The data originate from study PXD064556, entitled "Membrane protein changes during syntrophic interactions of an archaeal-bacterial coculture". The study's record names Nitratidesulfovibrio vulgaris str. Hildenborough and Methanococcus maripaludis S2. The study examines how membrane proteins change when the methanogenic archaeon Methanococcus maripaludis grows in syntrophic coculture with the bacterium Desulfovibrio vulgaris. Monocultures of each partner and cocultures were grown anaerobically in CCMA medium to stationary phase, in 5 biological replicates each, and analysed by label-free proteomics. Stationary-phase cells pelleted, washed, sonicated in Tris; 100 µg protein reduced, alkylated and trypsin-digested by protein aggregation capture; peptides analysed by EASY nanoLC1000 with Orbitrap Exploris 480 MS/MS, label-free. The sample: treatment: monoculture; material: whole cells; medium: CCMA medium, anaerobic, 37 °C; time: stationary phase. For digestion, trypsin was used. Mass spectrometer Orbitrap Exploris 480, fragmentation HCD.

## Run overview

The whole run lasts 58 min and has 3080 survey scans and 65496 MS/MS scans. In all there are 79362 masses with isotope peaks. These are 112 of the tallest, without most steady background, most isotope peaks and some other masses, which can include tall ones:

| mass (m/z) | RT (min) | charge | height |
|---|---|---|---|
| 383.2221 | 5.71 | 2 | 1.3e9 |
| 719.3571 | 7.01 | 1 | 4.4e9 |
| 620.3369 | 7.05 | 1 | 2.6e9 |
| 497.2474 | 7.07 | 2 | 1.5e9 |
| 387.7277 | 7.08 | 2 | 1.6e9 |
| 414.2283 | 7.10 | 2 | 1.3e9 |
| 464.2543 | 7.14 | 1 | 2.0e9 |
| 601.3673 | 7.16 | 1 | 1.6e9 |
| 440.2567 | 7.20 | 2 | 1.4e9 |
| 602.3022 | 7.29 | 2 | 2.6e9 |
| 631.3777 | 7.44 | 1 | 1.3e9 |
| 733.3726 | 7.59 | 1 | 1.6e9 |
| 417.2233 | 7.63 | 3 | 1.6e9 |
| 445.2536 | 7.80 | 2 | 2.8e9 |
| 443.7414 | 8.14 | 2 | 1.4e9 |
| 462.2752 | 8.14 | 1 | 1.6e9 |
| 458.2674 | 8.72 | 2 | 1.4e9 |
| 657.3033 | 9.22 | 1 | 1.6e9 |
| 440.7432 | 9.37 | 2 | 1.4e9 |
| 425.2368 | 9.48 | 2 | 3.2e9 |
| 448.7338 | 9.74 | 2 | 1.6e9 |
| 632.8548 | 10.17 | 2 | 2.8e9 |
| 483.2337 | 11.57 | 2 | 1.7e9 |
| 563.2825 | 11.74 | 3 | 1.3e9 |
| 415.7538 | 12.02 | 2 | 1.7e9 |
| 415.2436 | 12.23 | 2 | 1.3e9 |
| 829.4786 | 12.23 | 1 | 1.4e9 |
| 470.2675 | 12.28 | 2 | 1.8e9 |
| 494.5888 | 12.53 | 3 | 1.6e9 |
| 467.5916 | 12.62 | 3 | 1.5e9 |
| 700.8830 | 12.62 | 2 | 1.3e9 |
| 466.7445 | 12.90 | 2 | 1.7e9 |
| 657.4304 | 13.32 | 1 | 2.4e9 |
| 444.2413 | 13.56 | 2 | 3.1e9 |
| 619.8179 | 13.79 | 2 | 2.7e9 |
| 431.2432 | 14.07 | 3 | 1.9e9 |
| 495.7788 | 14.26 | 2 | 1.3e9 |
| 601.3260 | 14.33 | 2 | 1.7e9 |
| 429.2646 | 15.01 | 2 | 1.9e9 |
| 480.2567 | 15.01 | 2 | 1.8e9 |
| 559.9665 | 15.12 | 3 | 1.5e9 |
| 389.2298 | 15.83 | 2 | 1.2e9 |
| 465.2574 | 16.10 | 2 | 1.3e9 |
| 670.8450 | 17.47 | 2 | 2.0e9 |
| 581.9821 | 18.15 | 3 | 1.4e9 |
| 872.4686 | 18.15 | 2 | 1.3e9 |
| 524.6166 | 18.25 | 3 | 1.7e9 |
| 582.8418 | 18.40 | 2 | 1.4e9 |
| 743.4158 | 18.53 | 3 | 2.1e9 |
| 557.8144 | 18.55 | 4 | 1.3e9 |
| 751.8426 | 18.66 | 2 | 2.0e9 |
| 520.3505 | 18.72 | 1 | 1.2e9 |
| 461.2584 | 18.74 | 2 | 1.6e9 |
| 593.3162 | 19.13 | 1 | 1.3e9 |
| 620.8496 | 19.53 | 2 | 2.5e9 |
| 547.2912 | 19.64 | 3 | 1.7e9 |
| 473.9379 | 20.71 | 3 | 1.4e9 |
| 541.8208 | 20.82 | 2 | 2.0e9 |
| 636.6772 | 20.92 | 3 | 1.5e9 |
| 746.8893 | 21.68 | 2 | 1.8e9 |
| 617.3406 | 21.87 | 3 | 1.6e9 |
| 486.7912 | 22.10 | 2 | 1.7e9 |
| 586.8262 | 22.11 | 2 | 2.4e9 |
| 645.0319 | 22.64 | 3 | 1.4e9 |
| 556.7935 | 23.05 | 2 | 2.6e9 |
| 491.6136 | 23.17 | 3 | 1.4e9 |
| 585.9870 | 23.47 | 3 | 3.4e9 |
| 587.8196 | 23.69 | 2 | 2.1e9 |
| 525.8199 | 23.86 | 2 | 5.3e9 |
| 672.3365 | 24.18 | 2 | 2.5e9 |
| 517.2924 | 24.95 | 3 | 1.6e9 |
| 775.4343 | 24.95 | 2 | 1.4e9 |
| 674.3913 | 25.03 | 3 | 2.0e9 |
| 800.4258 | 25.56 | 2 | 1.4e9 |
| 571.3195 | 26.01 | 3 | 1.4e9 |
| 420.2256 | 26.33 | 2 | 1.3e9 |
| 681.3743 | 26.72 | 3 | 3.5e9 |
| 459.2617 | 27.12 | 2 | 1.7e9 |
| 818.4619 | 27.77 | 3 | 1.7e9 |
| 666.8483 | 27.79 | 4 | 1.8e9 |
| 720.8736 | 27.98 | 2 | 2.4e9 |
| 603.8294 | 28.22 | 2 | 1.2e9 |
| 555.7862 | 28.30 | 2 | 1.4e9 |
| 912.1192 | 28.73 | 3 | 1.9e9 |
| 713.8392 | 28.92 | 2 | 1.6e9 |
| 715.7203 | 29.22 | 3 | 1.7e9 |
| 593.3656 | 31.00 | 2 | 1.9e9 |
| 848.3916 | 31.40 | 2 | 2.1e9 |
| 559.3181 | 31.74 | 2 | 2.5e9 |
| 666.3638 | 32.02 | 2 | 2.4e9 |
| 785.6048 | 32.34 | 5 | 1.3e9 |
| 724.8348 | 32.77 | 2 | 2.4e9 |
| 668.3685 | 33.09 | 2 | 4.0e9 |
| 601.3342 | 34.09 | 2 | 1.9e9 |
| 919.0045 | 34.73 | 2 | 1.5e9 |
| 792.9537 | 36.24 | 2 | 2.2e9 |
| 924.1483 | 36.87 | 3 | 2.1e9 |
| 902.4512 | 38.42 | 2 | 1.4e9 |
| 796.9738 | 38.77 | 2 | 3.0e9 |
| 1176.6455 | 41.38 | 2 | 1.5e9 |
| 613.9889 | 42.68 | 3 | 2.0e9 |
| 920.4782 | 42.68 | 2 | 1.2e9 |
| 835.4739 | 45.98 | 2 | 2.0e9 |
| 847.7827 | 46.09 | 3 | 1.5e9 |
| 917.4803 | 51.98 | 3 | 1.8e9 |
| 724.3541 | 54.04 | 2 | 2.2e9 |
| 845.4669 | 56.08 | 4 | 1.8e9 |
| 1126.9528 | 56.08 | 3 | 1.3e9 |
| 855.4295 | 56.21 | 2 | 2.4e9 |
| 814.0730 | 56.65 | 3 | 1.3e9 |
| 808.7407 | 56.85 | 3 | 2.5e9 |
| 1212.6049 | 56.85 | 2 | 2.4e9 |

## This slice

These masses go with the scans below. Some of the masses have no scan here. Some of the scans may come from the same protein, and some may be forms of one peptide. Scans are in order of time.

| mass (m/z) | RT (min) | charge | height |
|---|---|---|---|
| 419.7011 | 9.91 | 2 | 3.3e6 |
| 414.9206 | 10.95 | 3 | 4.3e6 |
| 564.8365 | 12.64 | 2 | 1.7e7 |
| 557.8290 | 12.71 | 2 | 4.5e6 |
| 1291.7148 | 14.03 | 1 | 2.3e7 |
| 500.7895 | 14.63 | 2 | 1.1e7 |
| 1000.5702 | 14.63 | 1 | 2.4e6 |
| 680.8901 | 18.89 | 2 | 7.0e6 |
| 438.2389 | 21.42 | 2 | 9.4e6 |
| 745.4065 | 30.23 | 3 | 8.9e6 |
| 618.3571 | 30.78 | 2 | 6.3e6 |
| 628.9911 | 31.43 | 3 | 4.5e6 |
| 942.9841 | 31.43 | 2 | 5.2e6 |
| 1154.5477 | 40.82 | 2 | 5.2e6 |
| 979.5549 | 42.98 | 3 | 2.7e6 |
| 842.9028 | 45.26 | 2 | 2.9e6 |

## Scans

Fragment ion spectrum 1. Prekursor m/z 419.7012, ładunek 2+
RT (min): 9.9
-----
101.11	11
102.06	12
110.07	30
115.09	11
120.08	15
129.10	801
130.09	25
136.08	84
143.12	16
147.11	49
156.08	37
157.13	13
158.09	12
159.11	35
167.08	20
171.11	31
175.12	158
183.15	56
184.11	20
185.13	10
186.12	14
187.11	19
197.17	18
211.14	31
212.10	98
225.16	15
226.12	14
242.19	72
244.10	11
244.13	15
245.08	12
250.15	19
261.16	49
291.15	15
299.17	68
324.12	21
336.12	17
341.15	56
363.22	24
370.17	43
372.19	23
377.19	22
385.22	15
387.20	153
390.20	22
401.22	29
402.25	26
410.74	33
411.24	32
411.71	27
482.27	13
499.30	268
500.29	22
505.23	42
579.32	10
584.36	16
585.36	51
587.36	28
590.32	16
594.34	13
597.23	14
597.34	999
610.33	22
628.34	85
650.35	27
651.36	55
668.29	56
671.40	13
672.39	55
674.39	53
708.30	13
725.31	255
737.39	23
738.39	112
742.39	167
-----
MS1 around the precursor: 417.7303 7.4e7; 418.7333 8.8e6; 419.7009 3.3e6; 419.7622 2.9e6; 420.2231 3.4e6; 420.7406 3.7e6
Ion assignments:
147.11 → y1 +K
261.16 → y2 +N
390.20 → y3 +E
505.23 → y4 +D
668.29 → y5 +Y
725.31 → y6 +G
171.11 → b2 +IG
129.10 → y1-H2O
130.09 → y1-NH3
244.13 → y2-NH3
372.19 → y3-H2O
143.12 → a2
101.11 → imm K
102.06 → imm E
136.08 → imm Y
Candidate: IGYDENK
Confidence: 90%
From: Phosphoesterase, RecJ-like:TrkA-N:Phosphoesterase, DHHA1 (MMP0285, Q6M0I5)

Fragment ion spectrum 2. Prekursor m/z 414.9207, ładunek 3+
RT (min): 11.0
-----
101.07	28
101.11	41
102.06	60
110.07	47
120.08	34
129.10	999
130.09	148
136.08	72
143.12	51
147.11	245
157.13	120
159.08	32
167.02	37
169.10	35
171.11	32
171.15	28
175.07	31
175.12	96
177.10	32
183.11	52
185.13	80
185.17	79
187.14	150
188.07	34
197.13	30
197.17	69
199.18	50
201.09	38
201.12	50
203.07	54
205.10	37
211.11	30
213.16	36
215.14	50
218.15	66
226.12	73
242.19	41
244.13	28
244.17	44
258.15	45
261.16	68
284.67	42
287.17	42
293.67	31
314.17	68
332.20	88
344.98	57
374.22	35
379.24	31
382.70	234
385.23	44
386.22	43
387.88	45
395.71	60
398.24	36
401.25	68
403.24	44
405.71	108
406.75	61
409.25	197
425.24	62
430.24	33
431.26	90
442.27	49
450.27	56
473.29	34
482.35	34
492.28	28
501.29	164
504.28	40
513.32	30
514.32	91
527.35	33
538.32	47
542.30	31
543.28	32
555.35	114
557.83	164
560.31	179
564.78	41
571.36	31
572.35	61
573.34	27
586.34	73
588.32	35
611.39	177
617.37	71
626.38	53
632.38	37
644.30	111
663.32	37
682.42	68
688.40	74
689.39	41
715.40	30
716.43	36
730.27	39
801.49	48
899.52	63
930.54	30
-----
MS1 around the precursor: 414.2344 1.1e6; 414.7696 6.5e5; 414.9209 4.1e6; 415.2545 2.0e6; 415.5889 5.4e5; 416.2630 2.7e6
Ion assignments:
147.11 → y1 +K
261.16 → y2 +N
332.20 → y3 +A
431.26 → y4 +V
560.31 → y5 +E
688.40 → y6 +K
801.49 → y7 +L
401.25 → y7++
930.54 → y8 +E
501.29 → y9++ +A
557.83 → y10++ +L
242.19 → b2 +KL
442.27 → b4 +AE
555.35 → b5 +L
406.75 → b7++ +KE
129.10 → y1-H2O
130.09 → y1-NH3
244.13 → y2-NH3
542.30 → y5-H2O
543.28 → y5-NH3
492.28 → y9-H2O++
425.24 → b4-NH3
538.32 → b5-NH3
398.24 → b7-NH3++
101.11 → a1
409.25 → precursor-NH3+++
314.17 → int(LAE)
102.06 → imm E
Candidate: KLAELKEVANK
Confidence: 99%
From: Phosphoesterase, RecJ-like:TrkA-N:Phosphoesterase, DHHA1 (MMP0285, Q6M0I5)

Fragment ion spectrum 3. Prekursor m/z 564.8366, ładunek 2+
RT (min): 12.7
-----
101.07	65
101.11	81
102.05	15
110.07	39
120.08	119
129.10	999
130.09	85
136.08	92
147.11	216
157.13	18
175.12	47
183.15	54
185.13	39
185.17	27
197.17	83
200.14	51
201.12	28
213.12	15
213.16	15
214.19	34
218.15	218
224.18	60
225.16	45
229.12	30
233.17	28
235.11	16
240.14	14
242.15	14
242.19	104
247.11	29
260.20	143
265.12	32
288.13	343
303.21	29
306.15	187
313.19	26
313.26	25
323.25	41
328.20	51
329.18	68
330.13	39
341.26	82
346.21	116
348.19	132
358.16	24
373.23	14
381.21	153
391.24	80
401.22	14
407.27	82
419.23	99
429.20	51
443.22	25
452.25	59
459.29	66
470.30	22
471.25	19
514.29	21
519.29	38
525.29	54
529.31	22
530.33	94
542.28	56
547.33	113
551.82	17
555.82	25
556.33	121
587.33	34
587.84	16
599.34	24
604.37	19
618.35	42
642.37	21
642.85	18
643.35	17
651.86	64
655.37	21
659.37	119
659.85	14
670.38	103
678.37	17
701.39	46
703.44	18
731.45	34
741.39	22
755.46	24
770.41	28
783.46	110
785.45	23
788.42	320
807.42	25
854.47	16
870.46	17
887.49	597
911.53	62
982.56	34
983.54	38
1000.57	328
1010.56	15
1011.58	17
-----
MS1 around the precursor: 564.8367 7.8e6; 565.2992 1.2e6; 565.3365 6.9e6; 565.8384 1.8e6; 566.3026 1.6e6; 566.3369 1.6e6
Ion assignments:
147.11 → y1 +K
218.15 → y2 +A
346.21 → y3 +Q
459.29 → y4 +I
530.33 → y5 +A
659.37 → y6 +E
788.42 → y7 +E
887.49 → y8 +V
1000.57 → y9 +L
242.19 → b2 +KL
341.26 → b3 +V
470.30 → b4 +E
599.34 → b5 +E
670.38 → b6 +A
783.46 → b7 +I
911.53 → b8 +Q
982.56 → b9 +A
129.10 → y1-H2O
130.09 → y1-NH3
200.14 → y2-H2O
201.12 → y2-NH3
328.20 → y3-H2O
329.18 → y3-NH3
770.41 → y7-H2O
870.46 → y8-NH3
983.54 → y9-NH3
224.18 → b2-H2O
225.16 → b2-NH3
323.25 → b3-H2O
101.11 → a1
214.19 → a2
313.26 → a3
556.33 → precursor-NH3++
157.13 → int(AI-CO)
185.13 → int(AI)
185.17 → int(LV-CO)
213.16 → int(LV)
229.12 → int(VE)
313.19 → int(AIQ)
330.13 → int(EEA)
358.16 → int(VEE)
429.20 → int(VEEA)
471.25 → int(LVEE)
101.07 → imm Q
102.05 → imm E
Candidate: KLVEEAIQAK
Confidence: 99%
From: Phosphoesterase, RecJ-like:TrkA-N:Phosphoesterase, DHHA1 (MMP0285, Q6M0I5)

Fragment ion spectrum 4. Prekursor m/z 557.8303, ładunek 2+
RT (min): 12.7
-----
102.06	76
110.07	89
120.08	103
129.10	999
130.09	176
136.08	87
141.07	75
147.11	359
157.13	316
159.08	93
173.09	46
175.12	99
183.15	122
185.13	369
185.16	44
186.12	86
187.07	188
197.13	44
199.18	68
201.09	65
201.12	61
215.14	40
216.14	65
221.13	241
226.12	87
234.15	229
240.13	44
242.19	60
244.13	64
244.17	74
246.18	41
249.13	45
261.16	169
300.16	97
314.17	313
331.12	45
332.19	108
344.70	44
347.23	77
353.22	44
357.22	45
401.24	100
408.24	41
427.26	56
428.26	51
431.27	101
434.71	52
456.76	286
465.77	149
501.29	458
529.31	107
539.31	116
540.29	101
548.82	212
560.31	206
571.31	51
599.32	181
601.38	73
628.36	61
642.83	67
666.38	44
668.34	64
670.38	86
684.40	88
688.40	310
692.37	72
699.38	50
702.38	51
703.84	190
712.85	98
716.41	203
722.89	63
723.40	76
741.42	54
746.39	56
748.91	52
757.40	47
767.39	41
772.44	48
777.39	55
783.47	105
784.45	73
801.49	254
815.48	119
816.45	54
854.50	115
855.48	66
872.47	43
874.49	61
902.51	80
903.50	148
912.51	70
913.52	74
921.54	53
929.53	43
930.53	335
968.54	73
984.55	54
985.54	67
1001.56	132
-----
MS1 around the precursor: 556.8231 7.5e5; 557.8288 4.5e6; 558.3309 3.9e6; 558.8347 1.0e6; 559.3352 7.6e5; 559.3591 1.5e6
Relative to scan 2, this peptide measures about 128.09 Da lighter. Shared peaks include that scan's y3, y4, y5, y6, y7, y7++, y8 and y9++. Moved by the same mass: that scan's b4 to 314.17 (b3 here), b5 to 427.26 (b4 here).
Ion assignments:
147.11 → y1 +K
261.16 → y2 +N
332.19 → y3 +A
431.27 → y4 +V
560.31 → y5 +E
688.40 → y6 +K
344.70 → y6++
801.49 → y7 +L
401.24 → y7++
930.53 → y8 +E
465.77 → y8++
1001.56 → y9 +A
501.29 → y9++
185.13 → b2 +LA
314.17 → b3 +E
427.26 → b4 +L
684.40 → b6 +KE
783.47 → b7 +V
854.50 → b8 +A
968.54 → b9 +N
129.10 → y1-H2O
130.09 → y1-NH3
244.13 → y2-NH3
670.38 → y6-H2O
784.45 → y7-NH3
912.51 → y8-H2O
456.76 → y8-H2O++
984.55 → y9-NH3
666.38 → b6-H2O
157.13 → a2
548.82 → precursor-H2O++
173.09 → int(AE-CO)
201.09 → int(AE)
242.19 → int(LK)
300.16 → int(EVA)
102.06 → imm E
913.52 → y8-H2O isotope
985.54 → y9-NH3 isotope
Candidate: LAELKEVANK
Confidence: 99%
From: Phosphoesterase, RecJ-like:TrkA-N:Phosphoesterase, DHHA1 (MMP0285, Q6M0I5)

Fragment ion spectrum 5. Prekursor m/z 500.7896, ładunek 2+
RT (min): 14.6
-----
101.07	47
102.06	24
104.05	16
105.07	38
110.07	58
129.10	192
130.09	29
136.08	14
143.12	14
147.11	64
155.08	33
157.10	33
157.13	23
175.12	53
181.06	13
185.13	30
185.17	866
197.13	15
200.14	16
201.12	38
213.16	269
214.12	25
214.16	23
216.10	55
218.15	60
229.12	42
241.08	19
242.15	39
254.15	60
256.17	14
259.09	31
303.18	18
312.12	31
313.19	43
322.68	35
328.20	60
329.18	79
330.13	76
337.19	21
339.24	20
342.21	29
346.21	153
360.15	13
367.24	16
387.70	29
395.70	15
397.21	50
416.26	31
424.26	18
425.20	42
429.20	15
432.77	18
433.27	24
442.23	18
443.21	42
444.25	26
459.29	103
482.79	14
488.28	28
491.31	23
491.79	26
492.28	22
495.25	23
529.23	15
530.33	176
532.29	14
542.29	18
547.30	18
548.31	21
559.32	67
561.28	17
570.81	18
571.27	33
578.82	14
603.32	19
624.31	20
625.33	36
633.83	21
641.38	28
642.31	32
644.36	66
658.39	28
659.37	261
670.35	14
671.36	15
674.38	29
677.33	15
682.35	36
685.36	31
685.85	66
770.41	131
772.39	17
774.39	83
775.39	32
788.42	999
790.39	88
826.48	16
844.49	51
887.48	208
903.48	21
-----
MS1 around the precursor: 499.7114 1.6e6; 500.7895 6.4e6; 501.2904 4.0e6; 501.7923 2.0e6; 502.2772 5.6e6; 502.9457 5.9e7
Against scan 3, the neutral mass is about 128.09 Da lighter. Shared peaks include that scan's y1, y2, y3, y4, y5, y6, y7 and y8. Moved by the same mass: that scan's b3 to 213.16 (b2 here), b4 to 342.21 (b3 here), b6 to 542.29 (b5 here).
Ion assignments:
147.11 → y1 +K
218.15 → y2 +A
346.21 → y3 +Q
459.29 → y4 +I
530.33 → y5 +A
659.37 → y6 +E
788.42 → y7 +E
887.48 → y8 +V
444.25 → y8++
213.16 → b2 +LV
342.21 → b3 +E
542.29 → b5 +EA
129.10 → y1-H2O
130.09 → y1-NH3
200.14 → y2-H2O
201.12 → y2-NH3
328.20 → y3-H2O
329.18 → y3-NH3
770.41 → y7-H2O
185.17 → a2
157.13 → int(AI-CO)
185.13 → int(AI)
229.12 → int(VE)
241.08 → int(EE-H2O)
242.15 → int(IQ)
259.09 → int(EE)
312.12 → int(EEA-H2O)
313.19 → int(AIQ)
330.13 → int(EEA)
429.20 → int(VEEA)
442.23 → int(EAIQ)
443.21 → int(EEAI)
101.07 → imm Q
102.06 → imm E
Candidate: LVEEAIQAK
Confidence: 99%
From: Phosphoesterase, RecJ-like:TrkA-N:Phosphoesterase, DHHA1 (MMP0285, Q6M0I5)

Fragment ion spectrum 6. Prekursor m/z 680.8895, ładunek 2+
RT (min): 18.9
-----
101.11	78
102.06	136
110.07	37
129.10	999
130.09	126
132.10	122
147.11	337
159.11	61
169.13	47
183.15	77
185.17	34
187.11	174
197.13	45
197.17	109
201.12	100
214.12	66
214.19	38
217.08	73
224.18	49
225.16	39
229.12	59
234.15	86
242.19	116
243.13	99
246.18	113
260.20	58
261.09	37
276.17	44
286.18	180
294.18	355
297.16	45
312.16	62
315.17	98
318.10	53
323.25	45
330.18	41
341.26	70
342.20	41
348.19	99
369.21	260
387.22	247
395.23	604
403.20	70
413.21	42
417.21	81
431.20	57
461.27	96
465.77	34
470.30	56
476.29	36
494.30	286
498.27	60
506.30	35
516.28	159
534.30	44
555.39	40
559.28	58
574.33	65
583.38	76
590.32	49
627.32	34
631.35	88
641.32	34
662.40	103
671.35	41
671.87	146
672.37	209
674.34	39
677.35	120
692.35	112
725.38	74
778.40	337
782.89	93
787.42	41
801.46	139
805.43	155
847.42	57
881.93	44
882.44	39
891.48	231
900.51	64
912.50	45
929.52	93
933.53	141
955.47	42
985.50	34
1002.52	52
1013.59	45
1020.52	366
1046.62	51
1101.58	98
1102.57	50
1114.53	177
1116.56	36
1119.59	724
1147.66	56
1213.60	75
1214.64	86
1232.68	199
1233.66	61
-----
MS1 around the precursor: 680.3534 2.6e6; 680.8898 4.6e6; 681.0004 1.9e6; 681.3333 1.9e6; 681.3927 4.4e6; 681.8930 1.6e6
Ion assignments:
147.11 → y1 +K
234.15 → y2 +S
348.19 → y3 +N
461.27 → y4 +L
590.32 → y5 +E
677.35 → y6 +S
778.40 → y7 +T
891.48 → y8 +I
1020.52 → y9 +E
1119.59 → y10 +V
1232.68 → y11 +I
242.19 → b2 +KI
341.26 → b3 +V
470.30 → b4 +E
583.38 → b5 +I
900.51 → b8 +TSE
1013.59 → b9 +L
129.10 → y1-H2O
130.09 → y1-NH3
330.18 → y3-H2O
1002.52 → y9-H2O
1101.58 → y10-H2O
1102.57 → y10-NH3
224.18 → b2-H2O
225.16 → b2-NH3
323.25 → b3-H2O
101.11 → a1
214.19 → a2
671.87 → precursor-H2O++
672.37 → precursor-NH3++
297.16 → int(LNS-H2O)
315.17 → int(LNS)
342.20 → int(IVE)
102.06 → imm E
Candidate: KIVEITSELNSK
Confidence: 99%
From: Phosphoesterase, RecJ-like:TrkA-N:Phosphoesterase, DHHA1 (MMP0285, Q6M0I5)

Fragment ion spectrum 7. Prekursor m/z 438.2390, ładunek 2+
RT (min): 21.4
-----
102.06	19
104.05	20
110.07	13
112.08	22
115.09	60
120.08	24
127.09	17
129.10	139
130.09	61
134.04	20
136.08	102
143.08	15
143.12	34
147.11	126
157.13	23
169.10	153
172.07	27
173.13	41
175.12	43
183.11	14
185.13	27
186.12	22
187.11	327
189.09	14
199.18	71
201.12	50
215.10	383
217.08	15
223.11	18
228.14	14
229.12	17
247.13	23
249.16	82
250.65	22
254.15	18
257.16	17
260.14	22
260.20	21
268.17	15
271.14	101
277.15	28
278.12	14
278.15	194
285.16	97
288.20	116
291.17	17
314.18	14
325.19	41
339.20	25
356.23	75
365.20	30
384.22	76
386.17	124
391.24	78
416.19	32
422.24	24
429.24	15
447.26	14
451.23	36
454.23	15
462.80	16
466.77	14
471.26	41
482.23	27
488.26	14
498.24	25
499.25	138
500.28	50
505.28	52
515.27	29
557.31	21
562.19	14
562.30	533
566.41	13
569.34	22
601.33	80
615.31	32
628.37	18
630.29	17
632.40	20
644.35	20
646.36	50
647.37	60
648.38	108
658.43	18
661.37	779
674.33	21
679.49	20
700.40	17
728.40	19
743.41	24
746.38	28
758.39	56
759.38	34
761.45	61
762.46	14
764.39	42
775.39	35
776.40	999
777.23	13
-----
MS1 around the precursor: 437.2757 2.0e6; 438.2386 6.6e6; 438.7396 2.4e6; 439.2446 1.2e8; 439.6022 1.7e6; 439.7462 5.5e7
Ion assignments:
147.11 → y1 +K
278.15 → y2 +M
391.24 → y3 +I
505.28 → y4 +N
562.30 → y5 +G
661.37 → y6 +V
776.40 → y7 +D
215.10 → b2 +VD
314.18 → b3 +V
129.10 → y1-H2O
130.09 → y1-NH3
260.14 → y2-H2O
488.26 → y4-NH3
644.35 → y6-NH3
758.39 → y7-H2O
759.38 → y7-NH3
187.11 → a2
172.07 → int(GN)
228.14 → int(NI)
271.14 → int(VGN)
285.16 → int(GNI)
384.22 → int(VGNI)
386.17 → int(DVGN)
104.05 → imm M
Candidate: VDVGNIMK
Confidence: 99%
From: Phosphoesterase, RecJ-like:TrkA-N:Phosphoesterase, DHHA1 (MMP0285, Q6M0I5)

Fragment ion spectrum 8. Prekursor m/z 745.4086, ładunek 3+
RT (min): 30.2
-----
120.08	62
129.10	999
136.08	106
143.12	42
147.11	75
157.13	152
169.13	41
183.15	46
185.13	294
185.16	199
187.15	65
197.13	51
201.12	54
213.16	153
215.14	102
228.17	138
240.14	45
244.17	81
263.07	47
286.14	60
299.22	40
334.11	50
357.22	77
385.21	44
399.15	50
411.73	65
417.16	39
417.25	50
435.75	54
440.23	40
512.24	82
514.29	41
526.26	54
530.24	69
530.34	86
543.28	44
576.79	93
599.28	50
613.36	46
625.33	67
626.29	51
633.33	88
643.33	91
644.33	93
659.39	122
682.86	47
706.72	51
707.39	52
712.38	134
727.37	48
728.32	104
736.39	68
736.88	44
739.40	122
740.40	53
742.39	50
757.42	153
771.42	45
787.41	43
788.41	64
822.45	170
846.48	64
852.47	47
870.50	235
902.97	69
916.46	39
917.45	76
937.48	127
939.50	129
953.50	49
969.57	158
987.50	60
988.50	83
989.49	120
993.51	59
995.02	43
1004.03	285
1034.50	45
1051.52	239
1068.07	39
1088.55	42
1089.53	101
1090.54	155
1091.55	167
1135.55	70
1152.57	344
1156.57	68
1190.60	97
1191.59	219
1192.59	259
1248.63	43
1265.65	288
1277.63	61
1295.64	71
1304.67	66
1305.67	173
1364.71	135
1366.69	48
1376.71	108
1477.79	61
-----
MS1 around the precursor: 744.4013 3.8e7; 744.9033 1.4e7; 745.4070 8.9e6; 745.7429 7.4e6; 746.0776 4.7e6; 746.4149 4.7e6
Ion assignments:
147.11 → y1 +K
417.25 → y3 +NR
530.34 → y4 +L
659.39 → y5 +E
822.45 → y6 +Y
411.73 → y6++
937.48 → y7 +D
1051.52 → y8 +N
526.26 → y8++
1152.57 → y9 +T
576.79 → y9++
1265.65 → y10 +L
633.33 → y10++
1364.71 → y11 +V
682.86 → y11++
1477.79 → y12 +L
739.40 → y12++
846.48 → y14++ +TL
939.50 → y16++ +AD
1004.03 → y17++ +E
1068.07 → y18++ +K
712.38 → y18+++
228.17 → b2 +VK
357.22 → b3 +E
543.28 → b5 +AD
644.33 → b6 +T
757.42 → b7 +L
870.50 → b8 +L
435.75 → b8++
969.57 → b9 +V
788.41 → b14++
129.10 → y1-H2O
1034.50 → y8-NH3
1135.55 → y9-NH3
1248.63 → y10-NH3
995.02 → y17-H2O++
185.16 → int(LV-CO)
187.15 → int(TL-CO)
197.13 → int(TL-H2O)
213.16 → int(LV)
215.14 → int(TL)
417.16 → int(EADT)
136.08 → imm Y
Candidate: VKEADTLLVLTNDYELNRK
Confidence: 99%
From: Phosphoesterase, RecJ-like:TrkA-N:Phosphoesterase, DHHA1 (MMP0285, Q6M0I5)

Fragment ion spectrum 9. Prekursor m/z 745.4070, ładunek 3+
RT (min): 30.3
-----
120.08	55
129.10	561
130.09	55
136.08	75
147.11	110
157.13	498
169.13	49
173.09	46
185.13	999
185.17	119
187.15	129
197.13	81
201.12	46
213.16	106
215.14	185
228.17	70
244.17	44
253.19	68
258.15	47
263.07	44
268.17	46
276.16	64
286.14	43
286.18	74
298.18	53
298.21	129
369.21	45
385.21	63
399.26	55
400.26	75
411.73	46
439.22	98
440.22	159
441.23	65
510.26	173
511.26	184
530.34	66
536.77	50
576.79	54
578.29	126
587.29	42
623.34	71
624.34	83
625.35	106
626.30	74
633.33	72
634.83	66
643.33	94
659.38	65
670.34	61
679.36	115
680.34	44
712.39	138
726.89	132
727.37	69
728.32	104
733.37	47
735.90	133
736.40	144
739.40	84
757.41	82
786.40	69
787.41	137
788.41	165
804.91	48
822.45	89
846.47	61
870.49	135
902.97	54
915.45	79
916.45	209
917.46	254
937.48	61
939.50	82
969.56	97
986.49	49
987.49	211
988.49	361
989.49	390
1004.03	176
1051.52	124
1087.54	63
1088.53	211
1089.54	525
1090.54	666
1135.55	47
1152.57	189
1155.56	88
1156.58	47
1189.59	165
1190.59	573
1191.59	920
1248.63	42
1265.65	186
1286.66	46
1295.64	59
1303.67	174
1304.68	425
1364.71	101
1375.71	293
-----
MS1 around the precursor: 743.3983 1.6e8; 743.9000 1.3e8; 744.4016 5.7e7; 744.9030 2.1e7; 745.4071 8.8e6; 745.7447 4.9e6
The same precursor as scan 8 and at about the same time. The peaks in common include that scan's y10, y10++, y11, y12++, y14++, y16++, y17++ and y18+++.
Ion assignments:
147.11 → y1 +K
530.34 → y4 +LNR
659.38 → y5 +E
822.45 → y6 +Y
411.73 → y6++
937.48 → y7 +D
1051.52 → y8 +N
1152.57 → y9 +T
576.79 → y9++
1265.65 → y10 +L
633.33 → y10++
1364.71 → y11 +V
739.40 → y12++ +L
846.47 → y14++ +TL
939.50 → y16++ +AD
1004.03 → y17++ +E
712.39 → y18+++ +K
228.17 → b2 +VK
757.41 → b7
870.49 → b8 +L
969.56 → b9 +V
788.41 → b14++
129.10 → y1-H2O
130.09 → y1-NH3
1135.55 → y9-NH3
1248.63 → y10-NH3
136.08 → imm Y
Candidate: VKEADTLLVLTNDYELNRK
Confidence: 99%
From: Phosphoesterase, RecJ-like:TrkA-N:Phosphoesterase, DHHA1 (MMP0285, Q6M0I5)

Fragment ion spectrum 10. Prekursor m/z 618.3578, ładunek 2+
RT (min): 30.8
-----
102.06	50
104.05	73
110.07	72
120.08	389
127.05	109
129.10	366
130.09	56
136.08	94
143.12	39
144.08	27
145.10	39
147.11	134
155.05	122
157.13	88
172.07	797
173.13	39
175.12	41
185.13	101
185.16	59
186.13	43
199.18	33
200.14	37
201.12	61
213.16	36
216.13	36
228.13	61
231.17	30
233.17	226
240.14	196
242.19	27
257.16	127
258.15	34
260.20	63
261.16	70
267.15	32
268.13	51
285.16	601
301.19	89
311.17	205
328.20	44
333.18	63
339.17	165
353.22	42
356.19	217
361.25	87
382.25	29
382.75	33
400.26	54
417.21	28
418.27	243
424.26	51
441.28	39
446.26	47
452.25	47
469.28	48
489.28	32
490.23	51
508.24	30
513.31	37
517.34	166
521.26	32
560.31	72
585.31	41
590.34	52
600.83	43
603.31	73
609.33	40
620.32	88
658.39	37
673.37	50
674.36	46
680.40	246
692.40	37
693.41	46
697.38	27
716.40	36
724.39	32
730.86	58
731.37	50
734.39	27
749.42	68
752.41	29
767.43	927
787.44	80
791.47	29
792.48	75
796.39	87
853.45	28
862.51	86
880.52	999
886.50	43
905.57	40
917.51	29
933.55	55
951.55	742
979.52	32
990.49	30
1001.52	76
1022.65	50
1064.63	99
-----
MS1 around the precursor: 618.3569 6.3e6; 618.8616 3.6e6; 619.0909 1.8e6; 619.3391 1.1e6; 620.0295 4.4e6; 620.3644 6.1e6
Ion assignments:
147.11 → y1 +K
260.20 → y2 +L
361.25 → y3 +T
418.27 → y4 +G
517.34 → y5 +V
680.40 → y6 +Y
767.43 → y7 +S
880.52 → y8 +L
951.55 → y9 +A
1064.63 → y10 +L
172.07 → b2 +GN
285.16 → b3 +L
356.19 → b4 +A
469.28 → b5 +L
129.10 → y1-H2O
130.09 → y1-NH3
242.19 → y2-H2O
400.26 → y4-H2O
749.42 → y7-H2O
862.51 → y8-H2O
933.55 → y9-H2O
155.05 → b2-NH3
267.15 → b3-H2O
268.13 → b3-NH3
339.17 → b4-NH3
452.25 → b5-NH3
144.08 → a2
257.16 → a3
328.20 → a4
441.28 → a5
157.13 → int(LA-CO)
173.13 → int(LS-CO)
185.13 → int(LA)
200.14 → int(NL-CO)
201.12 → int(LS)
228.13 → int(NL)
240.14 → int(VGT-H2O)
258.15 → int(VGT)
136.08 → imm Y
Candidate: GNLALSYVGTLK
Confidence: 99%
From: Phosphoesterase, RecJ-like:TrkA-N:Phosphoesterase, DHHA1 (MMP0285, Q6M0I5)

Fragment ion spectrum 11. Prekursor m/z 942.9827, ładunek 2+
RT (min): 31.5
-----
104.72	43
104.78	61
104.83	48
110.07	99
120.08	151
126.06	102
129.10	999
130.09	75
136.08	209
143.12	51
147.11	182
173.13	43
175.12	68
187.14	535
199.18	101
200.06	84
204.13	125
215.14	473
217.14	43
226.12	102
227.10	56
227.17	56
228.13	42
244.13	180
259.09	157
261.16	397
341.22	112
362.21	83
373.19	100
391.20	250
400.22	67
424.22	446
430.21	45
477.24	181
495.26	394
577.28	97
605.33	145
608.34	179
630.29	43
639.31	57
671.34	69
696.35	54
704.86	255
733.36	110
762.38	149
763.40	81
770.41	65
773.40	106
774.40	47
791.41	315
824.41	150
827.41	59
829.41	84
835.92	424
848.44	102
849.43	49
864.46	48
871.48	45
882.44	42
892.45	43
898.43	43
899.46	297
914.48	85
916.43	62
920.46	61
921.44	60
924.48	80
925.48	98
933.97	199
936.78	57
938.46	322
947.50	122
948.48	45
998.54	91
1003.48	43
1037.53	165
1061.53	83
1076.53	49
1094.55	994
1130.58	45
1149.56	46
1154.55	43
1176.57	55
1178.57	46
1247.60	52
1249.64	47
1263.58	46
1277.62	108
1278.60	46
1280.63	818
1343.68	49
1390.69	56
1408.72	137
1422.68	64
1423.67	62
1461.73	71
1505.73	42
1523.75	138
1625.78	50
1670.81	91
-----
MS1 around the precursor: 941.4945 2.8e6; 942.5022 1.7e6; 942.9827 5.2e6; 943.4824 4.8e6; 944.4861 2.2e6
Ion assignments:
147.11 → y1 +K
204.13 → y2 +G
261.16 → y3 +G
424.22 → y4 +Y
495.26 → y5 +A
608.34 → y6 +I
824.41 → y8 +SE
938.46 → y9 +N
1037.53 → y10 +V
1094.55 → y11 +G
1280.63 → y12 +W
1408.72 → y13 +K
704.86 → y13++
1523.75 → y14 +D
762.38 → y14++
1670.81 → y15 +F
835.92 → y15++
892.45 → y16++ +I
215.14 → b2 +TI
362.21 → b3 +F
477.24 → b4 +D
605.33 → b5 +K
791.41 → b6 +W
848.44 → b7 +G
947.50 → b8 +V
1061.53 → b9 +N
1277.62 → b11 +SE
639.31 → b11++
1390.69 → b12 +I
1461.73 → b13 +A
129.10 → y1-H2O
130.09 → y1-NH3
244.13 → y3-NH3
920.46 → y9-H2O
1076.53 → y11-H2O
696.35 → y13-NH3++
1505.73 → y14-H2O
773.40 → b6-H2O
1130.58 → b10-H2O
187.14 → a2
933.97 → precursor-H2O++
391.20 → int(FDK)
577.28 → int(FDKW)
120.08 → imm F
136.08 → imm Y
Candidate: TIFDKWGVNSEIAYGGK
Confidence: 99%
From: Phosphoesterase, RecJ-like:TrkA-N:Phosphoesterase, DHHA1 (MMP0285, Q6M0I5)

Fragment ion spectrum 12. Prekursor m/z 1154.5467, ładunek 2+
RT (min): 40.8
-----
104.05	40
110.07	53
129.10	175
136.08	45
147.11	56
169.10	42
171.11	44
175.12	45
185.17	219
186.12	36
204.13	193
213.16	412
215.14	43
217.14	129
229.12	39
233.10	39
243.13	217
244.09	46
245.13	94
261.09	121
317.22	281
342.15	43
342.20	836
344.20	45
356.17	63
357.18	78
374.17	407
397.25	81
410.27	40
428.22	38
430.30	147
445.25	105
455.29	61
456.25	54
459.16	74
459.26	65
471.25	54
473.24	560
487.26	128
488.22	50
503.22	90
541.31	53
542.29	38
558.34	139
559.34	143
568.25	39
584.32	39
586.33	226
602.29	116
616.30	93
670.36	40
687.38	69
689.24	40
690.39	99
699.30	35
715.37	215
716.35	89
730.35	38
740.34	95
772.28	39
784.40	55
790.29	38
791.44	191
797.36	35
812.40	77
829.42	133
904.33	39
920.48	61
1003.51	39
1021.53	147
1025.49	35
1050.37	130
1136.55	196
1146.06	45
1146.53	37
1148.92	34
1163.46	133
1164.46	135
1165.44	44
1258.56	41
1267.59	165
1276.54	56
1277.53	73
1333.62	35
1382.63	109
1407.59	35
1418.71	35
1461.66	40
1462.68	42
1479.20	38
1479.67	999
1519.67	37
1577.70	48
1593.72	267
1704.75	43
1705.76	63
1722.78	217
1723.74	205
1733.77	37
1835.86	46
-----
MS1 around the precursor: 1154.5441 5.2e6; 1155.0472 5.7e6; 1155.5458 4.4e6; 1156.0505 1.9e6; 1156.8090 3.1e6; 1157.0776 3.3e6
Ion assignments:
147.11 → y1 +K
204.13 → y2 +G
317.22 → y3 +L
430.30 → y4 +I
559.34 → y5 +E
690.39 → y6 +M
791.44 → y7 +T
920.48 → y8 +E
1021.53 → y9 +T
1136.55 → y10 +D
1267.59 → y11 +M
1479.67 → y13 +PD
740.34 → y13++
1593.72 → y14 +N
797.36 → y14++
1835.86 → y16 +IE
213.16 → b2 +VL
342.20 → b3 +E
473.24 → b4 +M
586.33 → b5 +I
715.37 → b6 +E
829.42 → b7 +N
129.10 → y1-H2O
186.12 → y2-H2O
1461.66 → y13-H2O
1704.75 → y15-H2O
185.17 → a2
445.25 → a4
558.34 → a5
687.38 → a6
171.11 → int(LG)
215.14 → int(LE-CO)
217.14 → int(MI-CO)
233.10 → int(TM)
243.13 → int(LE)
244.09 → int(EN)
245.13 → int(MI)
261.09 → int(EM)
356.17 → int(LEM-H2O)
357.18 → int(IEN)
374.17 → int(LEM)
459.16 → int(PDMD)
487.26 → int(LEMI)
488.22 → int(MIEN)
503.22 → int(EMIE)
689.24 → int(PDMDTE)
104.05 → imm M
1462.68 → y13-H2O isotope
1705.76 → y15-H2O isotope
Candidate: VLEMIENPDMDTETMEILGK
Confidence: 99%
From: Phosphoesterase, RecJ-like:TrkA-N:Phosphoesterase, DHHA1 (MMP0285, Q6M0I5)

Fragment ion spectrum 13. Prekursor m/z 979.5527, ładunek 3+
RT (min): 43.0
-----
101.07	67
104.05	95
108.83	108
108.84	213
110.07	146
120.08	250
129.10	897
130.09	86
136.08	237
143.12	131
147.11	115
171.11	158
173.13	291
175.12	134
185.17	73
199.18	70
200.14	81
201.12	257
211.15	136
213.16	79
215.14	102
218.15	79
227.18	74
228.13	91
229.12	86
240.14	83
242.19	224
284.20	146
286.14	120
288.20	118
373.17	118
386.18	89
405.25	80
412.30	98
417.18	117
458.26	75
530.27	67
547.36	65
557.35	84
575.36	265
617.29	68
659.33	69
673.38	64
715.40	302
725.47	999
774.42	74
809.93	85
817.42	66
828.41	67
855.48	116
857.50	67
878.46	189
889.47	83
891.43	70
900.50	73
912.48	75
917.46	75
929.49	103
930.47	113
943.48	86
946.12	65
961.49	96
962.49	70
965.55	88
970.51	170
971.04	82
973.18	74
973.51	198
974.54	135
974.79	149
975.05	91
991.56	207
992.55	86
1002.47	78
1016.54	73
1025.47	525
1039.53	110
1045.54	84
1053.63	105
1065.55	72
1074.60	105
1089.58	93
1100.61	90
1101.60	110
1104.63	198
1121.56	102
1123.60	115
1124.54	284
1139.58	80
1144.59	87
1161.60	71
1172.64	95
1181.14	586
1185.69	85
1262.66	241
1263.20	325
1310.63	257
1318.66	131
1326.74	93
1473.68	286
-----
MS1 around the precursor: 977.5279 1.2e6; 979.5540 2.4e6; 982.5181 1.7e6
Ion assignments:
147.11 → y1 +K
218.15 → y2 +A
715.40 → y7
878.46 → y8 +Y
991.56 → y9 +I
1104.63 → y10 +I
1181.14 → y21++
1262.66 → y22++ +Y
1326.74 → y23++ +K
171.11 → b2 +GI
284.20 → b3 +I
412.30 → b4 +K
575.36 → b5 +Y
129.10 → y1-H2O
130.09 → y1-NH3
200.14 → y2-H2O
201.12 → y2-NH3
974.54 → y9-NH3
1123.60 → y20-H2O++
1172.64 → y21-NH3++
557.35 → b5-H2O
143.12 → a2
547.36 → a5
286.14 → int(GLD)
405.25 → int(IKY)
136.08 → imm Y
Candidate: GIIKYPELYNGLDINKIIYPLESAAK with an M+1 precursor
Confidence: 90%
From: Phosphoesterase, RecJ-like:TrkA-N:Phosphoesterase, DHHA1 (MMP0285, Q6M0I5)

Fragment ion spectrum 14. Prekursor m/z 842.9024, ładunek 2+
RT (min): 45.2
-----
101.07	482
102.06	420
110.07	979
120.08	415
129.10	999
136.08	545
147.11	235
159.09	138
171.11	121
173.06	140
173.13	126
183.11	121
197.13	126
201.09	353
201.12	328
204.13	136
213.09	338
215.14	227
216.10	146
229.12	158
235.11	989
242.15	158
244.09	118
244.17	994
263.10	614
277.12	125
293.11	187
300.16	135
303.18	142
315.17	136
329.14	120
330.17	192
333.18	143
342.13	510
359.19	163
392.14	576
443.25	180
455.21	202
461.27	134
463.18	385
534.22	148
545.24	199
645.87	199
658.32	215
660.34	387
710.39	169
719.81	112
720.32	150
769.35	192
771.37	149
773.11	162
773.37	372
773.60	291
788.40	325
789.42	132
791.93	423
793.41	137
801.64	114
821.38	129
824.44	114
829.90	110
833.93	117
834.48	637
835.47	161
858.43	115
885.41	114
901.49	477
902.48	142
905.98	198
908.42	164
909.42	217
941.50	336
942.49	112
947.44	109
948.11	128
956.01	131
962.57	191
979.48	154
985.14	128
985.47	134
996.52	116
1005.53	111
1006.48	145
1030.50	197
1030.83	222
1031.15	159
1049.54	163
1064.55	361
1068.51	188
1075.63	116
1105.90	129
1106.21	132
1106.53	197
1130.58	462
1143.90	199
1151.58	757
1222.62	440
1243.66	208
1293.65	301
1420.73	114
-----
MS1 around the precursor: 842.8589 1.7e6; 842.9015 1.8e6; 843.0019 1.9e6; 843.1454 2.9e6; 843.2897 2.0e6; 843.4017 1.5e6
Ion assignments:
147.11 → y1 +K
244.17 → y2 +P
359.19 → y3 +D
660.34 → y6 +GLM
788.40 → y7 +Q
901.49 → y8 +L
1064.55 → y9 +Y
1151.58 → y10 +S
1222.62 → y11 +A
1293.65 → y12 +A
263.10 → b2 +DF
392.14 → b3 +E
463.18 → b4 +A
534.22 → b5 +A
129.10 → y1-H2O
771.37 → y7-NH3
235.11 → a2
101.07 → imm Q
102.06 → imm E
120.08 → imm F
136.08 → imm Y
Candidate: DFEAASYLQGLMDPK
Confidence: 99%
From: Phosphoesterase, RecJ-like:TrkA-N:Phosphoesterase, DHHA1 (MMP0285, Q6M0I5)
Probably co-isolated: SLELIDELNINGTVR, charge 2, m/z 843.46; its peaks: b2 201.12, b3 330.17, b4 443.25, y10 1130.58, y11 1243.66

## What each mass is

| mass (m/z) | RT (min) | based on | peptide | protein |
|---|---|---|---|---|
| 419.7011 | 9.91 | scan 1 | IGYDENK | Phosphoesterase, RecJ-like:TrkA-N:Phosphoesterase, DHHA1 (Q6M0I5) |
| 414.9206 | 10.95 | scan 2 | KLAELKEVANK | Phosphoesterase, RecJ-like:TrkA-N:Phosphoesterase, DHHA1 (Q6M0I5) |
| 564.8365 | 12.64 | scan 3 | KLVEEAIQAK | Phosphoesterase, RecJ-like:TrkA-N:Phosphoesterase, DHHA1 (Q6M0I5) |
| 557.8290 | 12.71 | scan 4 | LAELKEVANK | Phosphoesterase, RecJ-like:TrkA-N:Phosphoesterase, DHHA1 (Q6M0I5) |
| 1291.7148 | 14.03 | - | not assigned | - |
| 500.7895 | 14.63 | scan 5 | LVEEAIQAK | Phosphoesterase, RecJ-like:TrkA-N:Phosphoesterase, DHHA1 (Q6M0I5) |
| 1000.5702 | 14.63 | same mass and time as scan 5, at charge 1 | LVEEAIQAK | Phosphoesterase, RecJ-like:TrkA-N:Phosphoesterase, DHHA1 (Q6M0I5) |
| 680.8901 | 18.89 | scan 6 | KIVEITSELNSK | Phosphoesterase, RecJ-like:TrkA-N:Phosphoesterase, DHHA1 (Q6M0I5) |
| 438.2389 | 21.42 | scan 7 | VDVGNIMK | Phosphoesterase, RecJ-like:TrkA-N:Phosphoesterase, DHHA1 (Q6M0I5) |
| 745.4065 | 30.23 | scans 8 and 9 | VKEADTLLVLTNDYELNRK | Phosphoesterase, RecJ-like:TrkA-N:Phosphoesterase, DHHA1 (Q6M0I5) |
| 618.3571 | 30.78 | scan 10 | GNLALSYVGTLK | Phosphoesterase, RecJ-like:TrkA-N:Phosphoesterase, DHHA1 (Q6M0I5) |
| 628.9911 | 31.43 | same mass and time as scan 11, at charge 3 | TIFDKWGVNSEIAYGGK | Phosphoesterase, RecJ-like:TrkA-N:Phosphoesterase, DHHA1 (Q6M0I5) |
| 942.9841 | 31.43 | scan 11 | TIFDKWGVNSEIAYGGK | Phosphoesterase, RecJ-like:TrkA-N:Phosphoesterase, DHHA1 (Q6M0I5) |
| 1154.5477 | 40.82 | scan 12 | VLEMIENPDMDTETMEILGK | Phosphoesterase, RecJ-like:TrkA-N:Phosphoesterase, DHHA1 (Q6M0I5) |
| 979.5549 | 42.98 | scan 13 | GIIKYPELYNGLDINKIIYPLESAAK with an M+1 precursor | Phosphoesterase, RecJ-like:TrkA-N:Phosphoesterase, DHHA1 (Q6M0I5) |
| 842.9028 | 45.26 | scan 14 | DFEAASYLQGLMDPK | Phosphoesterase, RecJ-like:TrkA-N:Phosphoesterase, DHHA1 (Q6M0I5) |

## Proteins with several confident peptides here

- Scans 1, 2, 3, 4, 5, 6, 7, 8, 9, 10, 11, 12, 13 and 14: 13 peptides of Phosphoesterase, RecJ-like:TrkA-N:Phosphoesterase, DHHA1 (MMP0285, Q6M0I5). These scans cover residues 60-89, 96-121, 135-145, 190-213, 325-359, 369-380, 422-429 and 461-470 of its 486 residues.